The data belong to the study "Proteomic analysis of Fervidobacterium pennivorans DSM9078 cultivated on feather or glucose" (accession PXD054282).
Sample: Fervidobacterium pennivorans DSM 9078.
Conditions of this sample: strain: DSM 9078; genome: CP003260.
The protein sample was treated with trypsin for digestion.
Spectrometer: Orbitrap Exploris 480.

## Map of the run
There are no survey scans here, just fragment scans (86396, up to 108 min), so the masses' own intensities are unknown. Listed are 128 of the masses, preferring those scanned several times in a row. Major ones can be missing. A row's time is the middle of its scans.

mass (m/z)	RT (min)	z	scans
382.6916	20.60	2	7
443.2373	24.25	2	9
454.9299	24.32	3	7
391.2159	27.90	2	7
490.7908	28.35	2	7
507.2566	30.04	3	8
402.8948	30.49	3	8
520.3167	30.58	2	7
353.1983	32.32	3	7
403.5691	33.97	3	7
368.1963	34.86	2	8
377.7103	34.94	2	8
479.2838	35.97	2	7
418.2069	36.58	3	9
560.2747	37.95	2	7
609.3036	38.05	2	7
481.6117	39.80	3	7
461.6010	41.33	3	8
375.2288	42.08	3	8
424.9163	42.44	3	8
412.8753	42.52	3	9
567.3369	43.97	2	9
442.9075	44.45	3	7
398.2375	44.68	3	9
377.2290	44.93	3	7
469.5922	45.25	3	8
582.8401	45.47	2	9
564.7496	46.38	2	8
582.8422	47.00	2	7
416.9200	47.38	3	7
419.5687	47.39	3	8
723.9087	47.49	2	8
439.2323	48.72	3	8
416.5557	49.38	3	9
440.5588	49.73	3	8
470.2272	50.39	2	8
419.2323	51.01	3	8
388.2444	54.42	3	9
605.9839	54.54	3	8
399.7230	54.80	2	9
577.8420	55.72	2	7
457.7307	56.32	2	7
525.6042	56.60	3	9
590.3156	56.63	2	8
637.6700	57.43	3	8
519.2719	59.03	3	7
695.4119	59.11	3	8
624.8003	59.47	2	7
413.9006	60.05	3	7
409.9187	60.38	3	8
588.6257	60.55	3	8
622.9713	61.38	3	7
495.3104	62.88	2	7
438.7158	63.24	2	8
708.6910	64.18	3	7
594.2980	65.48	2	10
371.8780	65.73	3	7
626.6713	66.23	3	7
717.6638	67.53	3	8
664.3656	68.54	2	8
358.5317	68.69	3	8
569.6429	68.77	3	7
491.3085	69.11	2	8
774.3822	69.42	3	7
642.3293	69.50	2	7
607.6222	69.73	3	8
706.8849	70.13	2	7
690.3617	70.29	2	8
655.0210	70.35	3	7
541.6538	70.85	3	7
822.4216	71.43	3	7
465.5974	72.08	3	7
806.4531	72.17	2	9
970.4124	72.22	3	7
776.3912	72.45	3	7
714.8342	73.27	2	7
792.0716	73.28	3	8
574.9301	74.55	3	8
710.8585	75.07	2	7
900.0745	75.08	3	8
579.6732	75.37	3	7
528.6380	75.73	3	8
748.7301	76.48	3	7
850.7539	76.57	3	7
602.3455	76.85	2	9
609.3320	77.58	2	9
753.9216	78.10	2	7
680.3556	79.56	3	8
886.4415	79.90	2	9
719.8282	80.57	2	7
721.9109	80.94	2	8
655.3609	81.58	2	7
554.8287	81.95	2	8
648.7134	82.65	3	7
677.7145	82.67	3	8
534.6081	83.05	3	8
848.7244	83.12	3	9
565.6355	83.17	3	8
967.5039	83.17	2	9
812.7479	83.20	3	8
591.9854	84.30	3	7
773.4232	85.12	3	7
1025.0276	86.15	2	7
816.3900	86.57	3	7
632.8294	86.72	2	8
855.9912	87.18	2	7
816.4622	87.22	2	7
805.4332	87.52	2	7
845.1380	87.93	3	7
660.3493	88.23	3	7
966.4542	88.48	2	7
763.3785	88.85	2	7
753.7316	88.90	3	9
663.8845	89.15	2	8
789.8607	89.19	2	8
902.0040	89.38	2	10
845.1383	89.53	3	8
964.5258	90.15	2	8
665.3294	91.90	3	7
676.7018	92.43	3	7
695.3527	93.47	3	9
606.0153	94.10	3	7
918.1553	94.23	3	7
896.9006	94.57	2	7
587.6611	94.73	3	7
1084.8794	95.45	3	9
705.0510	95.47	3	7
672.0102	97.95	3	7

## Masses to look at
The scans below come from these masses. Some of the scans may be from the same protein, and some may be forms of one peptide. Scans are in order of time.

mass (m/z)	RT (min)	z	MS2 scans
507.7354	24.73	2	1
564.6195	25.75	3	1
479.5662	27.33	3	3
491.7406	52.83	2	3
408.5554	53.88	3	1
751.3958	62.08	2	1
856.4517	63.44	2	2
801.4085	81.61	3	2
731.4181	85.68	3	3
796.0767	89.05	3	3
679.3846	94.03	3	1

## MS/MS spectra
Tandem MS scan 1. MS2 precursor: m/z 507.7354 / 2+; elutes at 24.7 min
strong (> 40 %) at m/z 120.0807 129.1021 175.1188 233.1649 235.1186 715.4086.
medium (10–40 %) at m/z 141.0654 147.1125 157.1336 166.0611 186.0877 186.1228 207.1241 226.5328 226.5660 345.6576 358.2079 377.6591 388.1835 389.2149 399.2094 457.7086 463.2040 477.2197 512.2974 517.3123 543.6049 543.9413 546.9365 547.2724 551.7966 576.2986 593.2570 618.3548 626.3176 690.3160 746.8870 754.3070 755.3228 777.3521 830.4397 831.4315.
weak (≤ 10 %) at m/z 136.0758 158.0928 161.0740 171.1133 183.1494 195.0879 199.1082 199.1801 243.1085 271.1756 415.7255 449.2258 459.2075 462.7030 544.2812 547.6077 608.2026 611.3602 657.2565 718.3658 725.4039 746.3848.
Potential peptides:
1. FIPTM[Oxidation]M[Oxidation]DK | 0.90
Peak assignments:
Imm-F: 120.08
y1-H2O: 129.10
y1: 147.11
a2: 233.16
y6-CH4SO++: 345.66
b3: 358.21
y6++: 377.66
y5-CH4SO: 593.26
internal-PTM[Oxidation]M[Oxidation]D: 608.20
y5: 657.26
y6-CH4SO: 690.32
y6: 754.31

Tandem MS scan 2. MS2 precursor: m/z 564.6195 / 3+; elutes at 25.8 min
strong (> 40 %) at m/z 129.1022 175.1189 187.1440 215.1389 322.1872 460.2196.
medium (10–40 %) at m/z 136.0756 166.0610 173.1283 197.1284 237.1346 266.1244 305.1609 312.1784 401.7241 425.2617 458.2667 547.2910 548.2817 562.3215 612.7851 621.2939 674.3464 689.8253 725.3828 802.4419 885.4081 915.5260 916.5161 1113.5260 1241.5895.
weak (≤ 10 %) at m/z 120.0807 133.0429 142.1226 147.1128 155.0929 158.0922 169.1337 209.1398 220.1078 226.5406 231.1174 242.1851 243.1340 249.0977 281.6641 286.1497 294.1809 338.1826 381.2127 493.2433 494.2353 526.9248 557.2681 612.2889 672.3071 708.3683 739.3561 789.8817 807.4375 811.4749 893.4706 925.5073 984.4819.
Potential peptides:
1. ITVHQEVC[Carbamidomethyl]YHLHR | 0.99
Peak assignments:
Imm-C(cam): 133.04
Imm-Y: 136.08
y1-NH3: 158.09
y1: 175.12
a2: 187.14
b2-H2O: 197.13
internal-VH-CO: 209.14
b2: 215.14
internal-VH: 237.13
internal-HQ: 266.12
y4++: 281.66
y2: 312.18
internal-TVH: 338.18
y3: 425.26
y10+++: 460.22
y11+++: 493.24
internal-VHQE: 494.24
y12+++: 526.92
y8++: 557.27
y4: 562.32
y9-H2O++: 612.29
y9-NH3++: 612.79
y9++: 621.29
y10++: 689.83
b6: 708.37
y5: 725.38
y11++: 739.36
y12++: 789.88
b7: 807.44
y6: 885.41
y7: 984.48
y8: 1113.53
y9: 1241.59

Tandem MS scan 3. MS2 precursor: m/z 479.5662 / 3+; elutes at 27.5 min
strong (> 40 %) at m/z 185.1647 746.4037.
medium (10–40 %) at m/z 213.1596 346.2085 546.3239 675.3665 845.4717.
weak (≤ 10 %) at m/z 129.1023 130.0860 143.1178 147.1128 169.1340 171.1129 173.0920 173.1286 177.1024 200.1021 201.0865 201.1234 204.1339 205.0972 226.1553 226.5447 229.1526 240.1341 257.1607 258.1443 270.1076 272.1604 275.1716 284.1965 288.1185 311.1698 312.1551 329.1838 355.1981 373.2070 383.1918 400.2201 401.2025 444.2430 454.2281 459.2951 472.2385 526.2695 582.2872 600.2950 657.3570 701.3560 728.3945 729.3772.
Potential peptides: unknown

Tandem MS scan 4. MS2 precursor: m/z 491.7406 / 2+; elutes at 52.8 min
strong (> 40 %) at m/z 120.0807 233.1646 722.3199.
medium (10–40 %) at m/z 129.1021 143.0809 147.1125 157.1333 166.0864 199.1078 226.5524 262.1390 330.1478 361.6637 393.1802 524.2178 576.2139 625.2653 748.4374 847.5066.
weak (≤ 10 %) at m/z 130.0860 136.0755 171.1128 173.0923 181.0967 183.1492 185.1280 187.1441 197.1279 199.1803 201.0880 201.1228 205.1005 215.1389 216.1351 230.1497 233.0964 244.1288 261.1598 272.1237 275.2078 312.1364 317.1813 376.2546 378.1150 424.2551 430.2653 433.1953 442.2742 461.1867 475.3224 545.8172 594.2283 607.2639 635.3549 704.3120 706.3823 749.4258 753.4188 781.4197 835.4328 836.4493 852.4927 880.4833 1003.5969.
Against scan 1, this peptide measures about 31.99 Da lighter. Shared peaks include scan 1's y1. Moved by the same mass, divided by the ion's charge: that scan's y5 to 625.27, y6 to 722.32, y6++ to 361.66.
Potential peptides:
1. FIPTMMDK | 0.99
Peak assignments:
Imm-F: 120.08
y1-H2O: 129.10
y1-NH3: 130.09
y1: 147.11
internal-PT-CO: 171.11
internal-PT-H2O: 181.10
internal-PT: 199.11
internal-TM-CO: 205.10
internal-TM: 233.10
a2: 233.16
y2-H2O: 244.13
b2: 261.16
y2: 262.14
internal-PTM-H2O: 312.14
internal-PTM: 330.15
y6++: 361.66
internal-MMD: 378.12
y3: 393.18
internal-PTMM: 461.19
y4: 524.22
internal-PTMMD: 576.21
y5: 625.27
y6-H2O: 704.31
y6: 722.32

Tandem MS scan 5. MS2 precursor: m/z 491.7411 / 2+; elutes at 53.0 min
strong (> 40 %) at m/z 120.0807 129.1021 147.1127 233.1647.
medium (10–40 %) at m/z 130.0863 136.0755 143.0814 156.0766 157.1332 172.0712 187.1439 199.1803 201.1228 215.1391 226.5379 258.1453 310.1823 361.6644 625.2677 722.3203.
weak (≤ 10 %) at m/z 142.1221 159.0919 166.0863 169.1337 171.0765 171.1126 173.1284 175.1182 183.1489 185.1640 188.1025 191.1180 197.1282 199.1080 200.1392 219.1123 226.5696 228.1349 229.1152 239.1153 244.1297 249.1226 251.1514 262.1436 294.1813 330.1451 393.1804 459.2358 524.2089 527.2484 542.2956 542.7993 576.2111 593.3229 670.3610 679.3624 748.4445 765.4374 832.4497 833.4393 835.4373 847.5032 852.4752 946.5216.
The same precursor as scan 4 and at about the same time. Shared peaks include that scan's y1, y3, y5, y6 and y6++.
Potential peptides:
1. FIPTMMDK | 0.98
Peak assignments:
Imm-F: 120.08
y1-H2O: 129.10
y1-NH3: 130.09
y1: 147.11
a2: 233.16
y2-H2O: 244.13
y6++: 361.66
y3: 393.18
y5: 625.27
y6: 722.32

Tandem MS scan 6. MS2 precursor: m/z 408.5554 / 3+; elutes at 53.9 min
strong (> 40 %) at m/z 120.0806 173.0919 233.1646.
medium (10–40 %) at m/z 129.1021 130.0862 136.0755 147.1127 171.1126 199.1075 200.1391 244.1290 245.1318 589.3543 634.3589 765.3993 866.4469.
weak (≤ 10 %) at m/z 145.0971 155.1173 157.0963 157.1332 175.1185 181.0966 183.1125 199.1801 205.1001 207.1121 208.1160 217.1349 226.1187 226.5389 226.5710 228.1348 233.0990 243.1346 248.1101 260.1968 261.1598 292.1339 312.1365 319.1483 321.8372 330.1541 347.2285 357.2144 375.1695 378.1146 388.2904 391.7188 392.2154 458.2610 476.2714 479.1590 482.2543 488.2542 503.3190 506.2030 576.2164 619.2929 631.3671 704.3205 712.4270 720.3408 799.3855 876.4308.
Against scan 5, the neutral mass is about 241.18 Da heavier. The peaks in common include that scan's y1. Moved by the same mass, divided by the ion's charge: scan 5's y3 to 634.36 (y5 here), y5 to 866.45 (y7 here), y6++ to 482.25 (y8++ here).
Potential peptides:
1. FIPTMMDKIK | 0.99
Peak assignments:
Imm-F: 120.08
y1-H2O: 129.10
y1-NH3: 130.09
y1: 147.11
a2: 233.16
y2: 260.20
b2: 261.16
y8+++: 321.84
internal-DKI: 357.21
internal-MDK: 375.17
internal-MMD: 378.11
y3: 388.29
internal-TMMD: 479.16
y8++: 482.25
internal-MDKI: 488.25
y4: 503.32
internal-PTMMD: 576.22
y5: 634.36
y6: 765.40
y7: 866.45

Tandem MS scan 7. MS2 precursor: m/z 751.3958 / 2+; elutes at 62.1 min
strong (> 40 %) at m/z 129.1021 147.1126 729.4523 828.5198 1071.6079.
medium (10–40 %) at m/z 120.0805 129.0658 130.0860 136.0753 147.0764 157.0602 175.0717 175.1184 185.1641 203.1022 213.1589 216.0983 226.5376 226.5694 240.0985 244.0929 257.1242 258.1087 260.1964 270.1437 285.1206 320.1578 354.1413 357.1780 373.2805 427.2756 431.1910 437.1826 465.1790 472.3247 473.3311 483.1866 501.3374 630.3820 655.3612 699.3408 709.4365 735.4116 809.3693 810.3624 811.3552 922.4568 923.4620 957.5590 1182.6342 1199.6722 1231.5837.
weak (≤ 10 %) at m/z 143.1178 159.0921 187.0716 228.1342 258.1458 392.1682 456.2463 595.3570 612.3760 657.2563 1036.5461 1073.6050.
Potential peptides: none found

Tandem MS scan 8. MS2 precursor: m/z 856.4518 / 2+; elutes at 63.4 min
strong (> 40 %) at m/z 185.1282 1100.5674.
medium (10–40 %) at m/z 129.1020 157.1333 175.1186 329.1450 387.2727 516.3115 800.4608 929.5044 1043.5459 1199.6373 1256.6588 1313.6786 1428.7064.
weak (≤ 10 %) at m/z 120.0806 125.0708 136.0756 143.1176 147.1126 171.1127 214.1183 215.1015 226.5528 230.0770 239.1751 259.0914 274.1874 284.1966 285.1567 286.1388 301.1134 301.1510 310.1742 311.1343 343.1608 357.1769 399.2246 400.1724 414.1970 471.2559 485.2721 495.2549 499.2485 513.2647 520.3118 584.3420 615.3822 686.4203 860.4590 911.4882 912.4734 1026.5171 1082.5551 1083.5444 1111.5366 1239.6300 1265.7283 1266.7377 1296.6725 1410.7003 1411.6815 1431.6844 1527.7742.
Potential peptides:
1. IAVDGGVGNENAVELVR | 0.99
Peak assignments:
internal-AV-CO: 143.12
a2: 157.13
internal-AV: 171.11
y1: 175.12
b2: 185.13
internal-GGV: 214.12
internal-VD: 215.10
internal-DGG: 230.08
y2: 274.19
b3: 284.20
internal-NAV: 285.16
internal-AVD: 286.14
internal-GNE: 301.11
internal-VDGG: 329.15
internal-AVDG: 343.16
y3: 387.27
b4: 399.22
internal-ENAV: 414.20
a6: 485.27
b6-H2O: 495.25
b6: 513.26
y4: 516.31
y5: 615.38
y6: 686.42
y7: 800.46
y8-H2O: 911.49
y8-NH3: 912.47
y8: 929.50
y9-NH3: 1026.52
y9: 1043.55
y10-H2O: 1082.56
y10-NH3: 1083.54
y10: 1100.57
y11: 1199.64
y12-NH3: 1239.63
y12: 1256.66
y13: 1313.68
y14-H2O: 1410.70
y14-NH3: 1411.68
y14: 1428.71
y15: 1527.77

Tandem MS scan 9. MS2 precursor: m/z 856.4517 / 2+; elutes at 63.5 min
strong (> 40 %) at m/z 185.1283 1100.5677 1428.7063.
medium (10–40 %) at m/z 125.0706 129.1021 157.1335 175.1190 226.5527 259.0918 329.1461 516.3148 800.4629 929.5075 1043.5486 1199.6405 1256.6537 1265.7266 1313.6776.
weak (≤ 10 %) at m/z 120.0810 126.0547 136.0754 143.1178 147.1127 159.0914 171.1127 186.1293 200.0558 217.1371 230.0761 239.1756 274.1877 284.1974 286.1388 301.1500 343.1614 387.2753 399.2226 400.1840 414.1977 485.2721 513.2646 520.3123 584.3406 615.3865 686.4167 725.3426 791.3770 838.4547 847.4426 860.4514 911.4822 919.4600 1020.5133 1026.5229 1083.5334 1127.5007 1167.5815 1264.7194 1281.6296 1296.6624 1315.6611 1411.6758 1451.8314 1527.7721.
Same precursor as scan 8 and at about the same time. Shared peaks include that scan's y8, y9, y10, y11, y12, y13, y14 and y15.
Potential peptides:
1. IAVDGGVGNENAVELVR | 0.99
Peak assignments:
internal-AV-CO: 143.12
a2: 157.13
internal-AV: 171.11
y1: 175.12
b2: 185.13
b2 13C: 186.13
internal-DGG: 230.08
y2: 274.19
b3: 284.20
internal-AVD: 286.14
internal-VDGG: 329.15
internal-AVDG: 343.16
y3: 387.28
b4: 399.22
internal-VGNE: 400.18
internal-ENAV: 414.20
a6: 485.27
b6: 513.26
y4: 516.31
y5: 615.39
y6: 686.42
y7: 800.46
parent-H2O++: 847.44
y8: 929.51
y9-NH3: 1026.52
y9: 1043.55
y10-NH3: 1083.53
y10: 1100.57
y11: 1199.64
y12: 1256.65
y13-NH3: 1296.66
y13: 1313.68
y14-NH3: 1411.68
y14: 1428.71
y15: 1527.77

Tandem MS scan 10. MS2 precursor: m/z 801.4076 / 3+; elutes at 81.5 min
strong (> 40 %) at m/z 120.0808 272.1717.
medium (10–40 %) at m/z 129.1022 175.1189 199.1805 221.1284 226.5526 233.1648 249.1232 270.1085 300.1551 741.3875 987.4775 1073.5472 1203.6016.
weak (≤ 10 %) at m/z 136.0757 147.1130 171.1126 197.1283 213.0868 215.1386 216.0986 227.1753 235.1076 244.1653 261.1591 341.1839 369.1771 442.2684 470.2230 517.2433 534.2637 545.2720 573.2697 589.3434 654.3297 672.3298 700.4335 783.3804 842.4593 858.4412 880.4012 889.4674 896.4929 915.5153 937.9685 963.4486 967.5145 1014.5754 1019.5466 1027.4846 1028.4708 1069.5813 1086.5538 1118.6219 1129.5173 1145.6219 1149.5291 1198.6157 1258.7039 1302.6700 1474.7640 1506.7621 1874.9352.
Potential peptides:
1. TFTNM[Oxidation]PIDAHLMVTNPTELIK | 0.90
Peak assignments:
Imm-F: 120.08
y1-H2O: 129.10
y1: 147.11
a2: 221.13
b2: 249.12
internal-IDA: 300.16
internal-PIDAH: 534.26
y6: 700.43
y16++: 896.49
y8: 915.52
y9: 1014.58
y10: 1145.62
y11: 1258.70
Looks chimeric with: LLSEGKDVINFTVGEPDFPTPK, 3+, precursor 801.75. Ions: b2 227.18, y2 244.17, y4 442.27, b8 842.46, y9 987.48, y10 1086.55

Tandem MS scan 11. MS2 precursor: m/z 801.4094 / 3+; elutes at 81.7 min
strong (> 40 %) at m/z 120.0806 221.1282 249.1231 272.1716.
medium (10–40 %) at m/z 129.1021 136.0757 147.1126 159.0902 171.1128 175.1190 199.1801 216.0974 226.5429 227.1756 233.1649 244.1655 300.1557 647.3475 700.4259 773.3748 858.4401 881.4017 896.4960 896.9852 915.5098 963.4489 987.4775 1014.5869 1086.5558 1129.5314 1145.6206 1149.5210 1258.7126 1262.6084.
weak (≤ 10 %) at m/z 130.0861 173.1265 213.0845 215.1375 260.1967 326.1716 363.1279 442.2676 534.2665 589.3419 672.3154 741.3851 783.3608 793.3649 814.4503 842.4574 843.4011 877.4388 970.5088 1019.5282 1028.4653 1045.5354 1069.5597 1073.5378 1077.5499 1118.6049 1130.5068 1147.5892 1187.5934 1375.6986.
Same precursor as scan 10 and at about the same time. Recurring here: scan 10's b2, y1, y6, y8, y9, y10, y11 and y16++.
Potential peptides:
1. TFTNM[Oxidation]PIDAHLMVTNPTELIK | 0.90
Peak assignments:
Imm-F: 120.08
y1-H2O: 129.10
y1-NH3: 130.09
y1: 147.11
a2: 221.13
b2: 249.12
y2: 260.20
internal-IDA: 300.16
internal-PID: 326.17
internal-PIDAH: 534.27
internal-PIDAHL: 647.35
y6: 700.43
b15-NH3++: 843.40
y16++: 896.50
y8: 915.51
y9: 1014.59
y19++: 1077.55
y10: 1145.62
y11: 1258.71
Looks chimeric with: LLSEGKDVINFTVGEPDFPTPK, 3+, precursor 801.75. Ions: b2 227.18, y2 244.17, y4 442.27, b8 842.46, y9 987.48, y11 1187.59

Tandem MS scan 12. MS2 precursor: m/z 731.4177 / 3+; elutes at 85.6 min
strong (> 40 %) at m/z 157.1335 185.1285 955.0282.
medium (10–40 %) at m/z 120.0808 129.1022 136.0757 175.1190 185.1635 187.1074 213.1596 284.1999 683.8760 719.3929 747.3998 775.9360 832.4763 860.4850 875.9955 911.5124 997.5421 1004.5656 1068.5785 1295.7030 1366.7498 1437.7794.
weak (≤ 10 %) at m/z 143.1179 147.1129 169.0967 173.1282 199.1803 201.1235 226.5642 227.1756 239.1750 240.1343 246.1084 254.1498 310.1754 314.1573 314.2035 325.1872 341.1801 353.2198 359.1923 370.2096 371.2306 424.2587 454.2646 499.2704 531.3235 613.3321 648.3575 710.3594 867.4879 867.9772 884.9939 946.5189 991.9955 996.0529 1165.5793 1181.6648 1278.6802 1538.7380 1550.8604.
Potential peptides:
1. AIVSASILAANLAHLSEEVKR | 0.99
Peak assignments:
a2: 157.13
internal-VS-H2O: 169.10
internal-SI-CO: 173.13
y1: 175.12
b2: 185.13
internal-IV-CO: 185.16
internal-VS: 187.11
internal-IL-CO: 199.18
internal-SI: 201.12
internal-IV: 213.16
internal-IL: 227.18
internal-SAS: 246.11
b3: 284.20
b4-H2O: 353.22
internal-SASI: 359.19
internal-LAAN: 370.21
b4: 371.23
b5-H2O: 424.26
y8++: 499.27
y4: 531.32
y11++: 648.36
y12++: 683.88
y13++: 719.39
y6: 747.40
y14++: 775.94
y15++: 832.48
y7: 860.49
y16-NH3++: 867.49
y16++: 876.00
y17++: 911.51
y18-NH3++: 946.52
y18++: 955.03
y19-NH3++: 996.05
y8: 997.54
y19++: 1004.57
y9: 1068.58
y10: 1181.66
y11-NH3: 1278.68
y11: 1295.70
y12: 1366.75
y13: 1437.78
y14: 1550.86

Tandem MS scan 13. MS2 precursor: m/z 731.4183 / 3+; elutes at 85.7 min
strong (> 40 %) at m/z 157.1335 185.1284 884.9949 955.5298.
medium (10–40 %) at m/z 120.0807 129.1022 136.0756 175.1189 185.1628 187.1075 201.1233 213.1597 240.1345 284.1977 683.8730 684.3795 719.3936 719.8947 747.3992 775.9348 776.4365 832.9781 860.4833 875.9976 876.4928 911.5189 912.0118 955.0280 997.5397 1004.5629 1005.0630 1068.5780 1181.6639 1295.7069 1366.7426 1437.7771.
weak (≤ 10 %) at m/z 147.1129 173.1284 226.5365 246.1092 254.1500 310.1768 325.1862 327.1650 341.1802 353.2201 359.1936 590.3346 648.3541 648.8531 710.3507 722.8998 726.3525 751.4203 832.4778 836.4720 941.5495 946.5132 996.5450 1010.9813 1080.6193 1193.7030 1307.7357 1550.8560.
Same precursor as scan 12 and at about the same time. The peaks in common include that scan's y13++, y14, y14++, y15++, y16++, y17++, y18++ and y19++.
Potential peptides:
1. AIVSASILAANLAHLSEEVKR | 0.99
Peak assignments:
a2: 157.13
internal-SI-CO: 173.13
y1: 175.12
b2: 185.13
internal-IV-CO: 185.16
internal-VS: 187.11
internal-SI: 201.12
internal-IV: 213.16
internal-SAS: 246.11
b3: 284.20
b4-H2O: 353.22
internal-SASI: 359.19
y11++: 648.35
y11++ 13C: 648.85
y12++: 683.87
y12++ 13C: 684.38
y13++: 719.39
y13++ 13C: 719.89
y6: 747.40
y14++: 775.93
y14++ 13C: 776.44
y15++: 832.48
y15++ 13C: 832.98
y7: 860.48
y16++: 876.00
y16++ 13C: 876.49
y17++: 911.52
y18-NH3++: 946.51
y18++: 955.03
y18++ 13C: 955.53
y8: 997.54
y19++: 1004.56
y9: 1068.58
y10: 1181.66
y11: 1295.71
y12: 1366.74
y13: 1437.78
y14: 1550.86

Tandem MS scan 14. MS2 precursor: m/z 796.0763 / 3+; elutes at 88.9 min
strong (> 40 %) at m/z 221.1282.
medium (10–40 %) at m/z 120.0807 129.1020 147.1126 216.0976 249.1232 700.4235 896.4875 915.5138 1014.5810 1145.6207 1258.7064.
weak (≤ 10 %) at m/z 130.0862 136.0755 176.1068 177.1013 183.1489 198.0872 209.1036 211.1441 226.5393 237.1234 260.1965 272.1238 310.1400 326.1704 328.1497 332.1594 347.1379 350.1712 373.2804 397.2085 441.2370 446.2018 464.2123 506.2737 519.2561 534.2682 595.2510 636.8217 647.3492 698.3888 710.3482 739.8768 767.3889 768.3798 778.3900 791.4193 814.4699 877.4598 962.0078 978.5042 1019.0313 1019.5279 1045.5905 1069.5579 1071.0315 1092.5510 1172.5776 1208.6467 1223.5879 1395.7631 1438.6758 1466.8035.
Relative to scan 10, the neutral mass is about 15.99 Da lighter. Shared peaks include that scan's b2, y1, y6, y8, y9, y10, y11 and y16++.
Potential peptides:
1. TFTNMPIDAHLMVTNPTELIK | 0.99
Peak assignments:
Imm-F: 120.08
y1-H2O: 129.10
y1-NH3: 130.09
y1: 147.11
internal-PI-CO: 183.15
internal-TN-H2O: 198.09
internal-AH: 209.10
internal-PI: 211.14
internal-TN: 216.10
a2: 221.13
b2: 249.12
y2: 260.20
internal-PTE-H2O: 310.14
internal-PID: 326.17
internal-PTE: 328.15
b3-H2O: 332.16
internal-TNM: 347.14
b3: 350.17
y3: 373.28
internal-PIDA: 397.21
internal-PTEL: 441.24
b4-H2O: 446.20
b4: 464.21
internal-PIDAH: 534.27
b5: 595.25
internal-PIDAHL: 647.35
y12++: 698.39
y6: 700.42
y14++: 791.42
y7: 814.47
y16++: 896.49
y8: 915.51
y17++: 962.01
y9: 1014.58
y18++: 1019.03
y18++ 13C: 1019.53
y19++: 1069.56
y10: 1145.62
b11-H2O: 1223.59
y11: 1258.71
y12: 1395.76
y13: 1466.80

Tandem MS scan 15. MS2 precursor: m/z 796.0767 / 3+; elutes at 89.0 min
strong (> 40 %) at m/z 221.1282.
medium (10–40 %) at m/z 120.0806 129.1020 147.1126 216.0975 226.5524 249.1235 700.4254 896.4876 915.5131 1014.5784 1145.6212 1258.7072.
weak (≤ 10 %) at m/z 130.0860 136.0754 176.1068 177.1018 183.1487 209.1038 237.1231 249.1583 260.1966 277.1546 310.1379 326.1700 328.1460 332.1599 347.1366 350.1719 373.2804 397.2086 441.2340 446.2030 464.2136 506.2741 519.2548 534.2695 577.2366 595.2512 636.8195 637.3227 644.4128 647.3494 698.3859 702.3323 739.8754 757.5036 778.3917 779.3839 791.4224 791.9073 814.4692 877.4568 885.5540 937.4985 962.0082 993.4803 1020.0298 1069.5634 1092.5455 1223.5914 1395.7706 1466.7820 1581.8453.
The same precursor as scan 14 and at about the same time. The peaks in common include scan 14's y10, y11, y12, y12++, y14++, y16++, y17++ and y19++.
Potential peptides:
1. TFTNMPIDAHLMVTNPTELIK | 0.99
Peak assignments:
Imm-F: 120.08
y1-H2O: 129.10
y1-NH3: 130.09
y1: 147.11
internal-AH: 209.10
internal-TN: 216.10
a2: 221.13
b2: 249.12
y2: 260.20
internal-PID: 326.17
b3-H2O: 332.16
internal-TNM: 347.14
b3: 350.17
y3: 373.28
internal-PIDA: 397.21
internal-PTEL: 441.23
b4-H2O: 446.20
b4: 464.21
internal-PIDAH: 534.27
b5-H2O: 577.24
b5: 595.25
internal-PIDAHL: 647.35
y12++: 698.39
y6: 700.43
y14++: 791.42
y7: 814.47
y16++: 896.49
y8: 915.51
y17++: 962.01
y9: 1014.58
y19++: 1069.56
y10: 1145.62
b11-H2O: 1223.59
y11: 1258.71
y12: 1395.77
y14: 1581.85

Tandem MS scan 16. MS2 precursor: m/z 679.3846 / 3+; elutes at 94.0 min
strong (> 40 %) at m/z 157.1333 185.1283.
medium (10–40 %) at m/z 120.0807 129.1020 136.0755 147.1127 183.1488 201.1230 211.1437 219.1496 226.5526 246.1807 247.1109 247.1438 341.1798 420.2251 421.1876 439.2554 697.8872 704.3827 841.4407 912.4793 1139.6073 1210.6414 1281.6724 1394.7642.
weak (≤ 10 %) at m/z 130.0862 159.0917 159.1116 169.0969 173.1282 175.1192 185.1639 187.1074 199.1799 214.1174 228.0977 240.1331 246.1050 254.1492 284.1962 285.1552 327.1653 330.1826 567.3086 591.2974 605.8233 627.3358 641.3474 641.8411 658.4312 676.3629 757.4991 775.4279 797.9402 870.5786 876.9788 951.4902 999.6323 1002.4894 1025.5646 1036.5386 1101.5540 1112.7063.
Against scan 12, this peptide measures about 156.10 Da lighter. Shared peaks include that scan's b2 and b3. Shifted by that mass: that scan's y6 to 591.30 (y5 here), y7 to 704.38 (y6 here), y8 to 841.44 (y7 here), y9 to 912.48 (y8 here), y10 to 1025.56 (y9 here).
Potential peptides:
1. AIVSASILAANLAHLSEEVK | 0.99
Peak assignments:
y1-H2O: 129.10
y1-NH3: 130.09
y1: 147.11
a2: 157.13
internal-VS-CO: 159.11
internal-VS-H2O: 169.10
internal-SI-CO: 173.13
b2: 185.13
internal-VS: 187.11
internal-SI: 201.12
y2: 246.18
b3: 284.20
y5: 591.30
y11++: 605.82
y12++: 641.35
y13++: 697.89
y6: 704.38
y15++: 797.94
y7: 841.44
y17++: 876.98
y8: 912.48
y9: 1025.56
y10: 1139.61
y11: 1210.64
y12: 1281.67
y13: 1394.76

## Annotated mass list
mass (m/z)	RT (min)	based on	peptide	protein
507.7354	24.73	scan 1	FIPTM[Oxidation]M[Oxidation]DK	rpe
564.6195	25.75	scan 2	ITVHQEVC[Carbamidomethyl]YHLHR	rpe
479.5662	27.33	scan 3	unknown	-
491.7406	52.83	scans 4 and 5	FIPTMMDK	rpe
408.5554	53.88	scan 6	FIPTMMDKIK	rpe
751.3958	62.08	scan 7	unknown	-
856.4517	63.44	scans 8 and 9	IAVDGGVGNENAVELVR	rpe
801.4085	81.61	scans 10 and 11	TFTNM[Oxidation]PIDAHLMVTNPTELIK	rpe
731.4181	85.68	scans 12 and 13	AIVSASILAANLAHLSEEVKR	rpe
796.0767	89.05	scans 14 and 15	TFTNMPIDAHLMVTNPTELIK	rpe
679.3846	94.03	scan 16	AIVSASILAANLAHLSEEVK	rpe

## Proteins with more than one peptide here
- Scans 1, 2, 4, 5, 6, 8, 9, 10, 11, 12, 13, 14, 15 and 16: 7 peptides of Ribulose-phosphate 3-epimerase (rpe, H9UCF7). These scans cover residues 2-22, 55-75, 85-97, 146-155 and 170-186 of its 217 residues.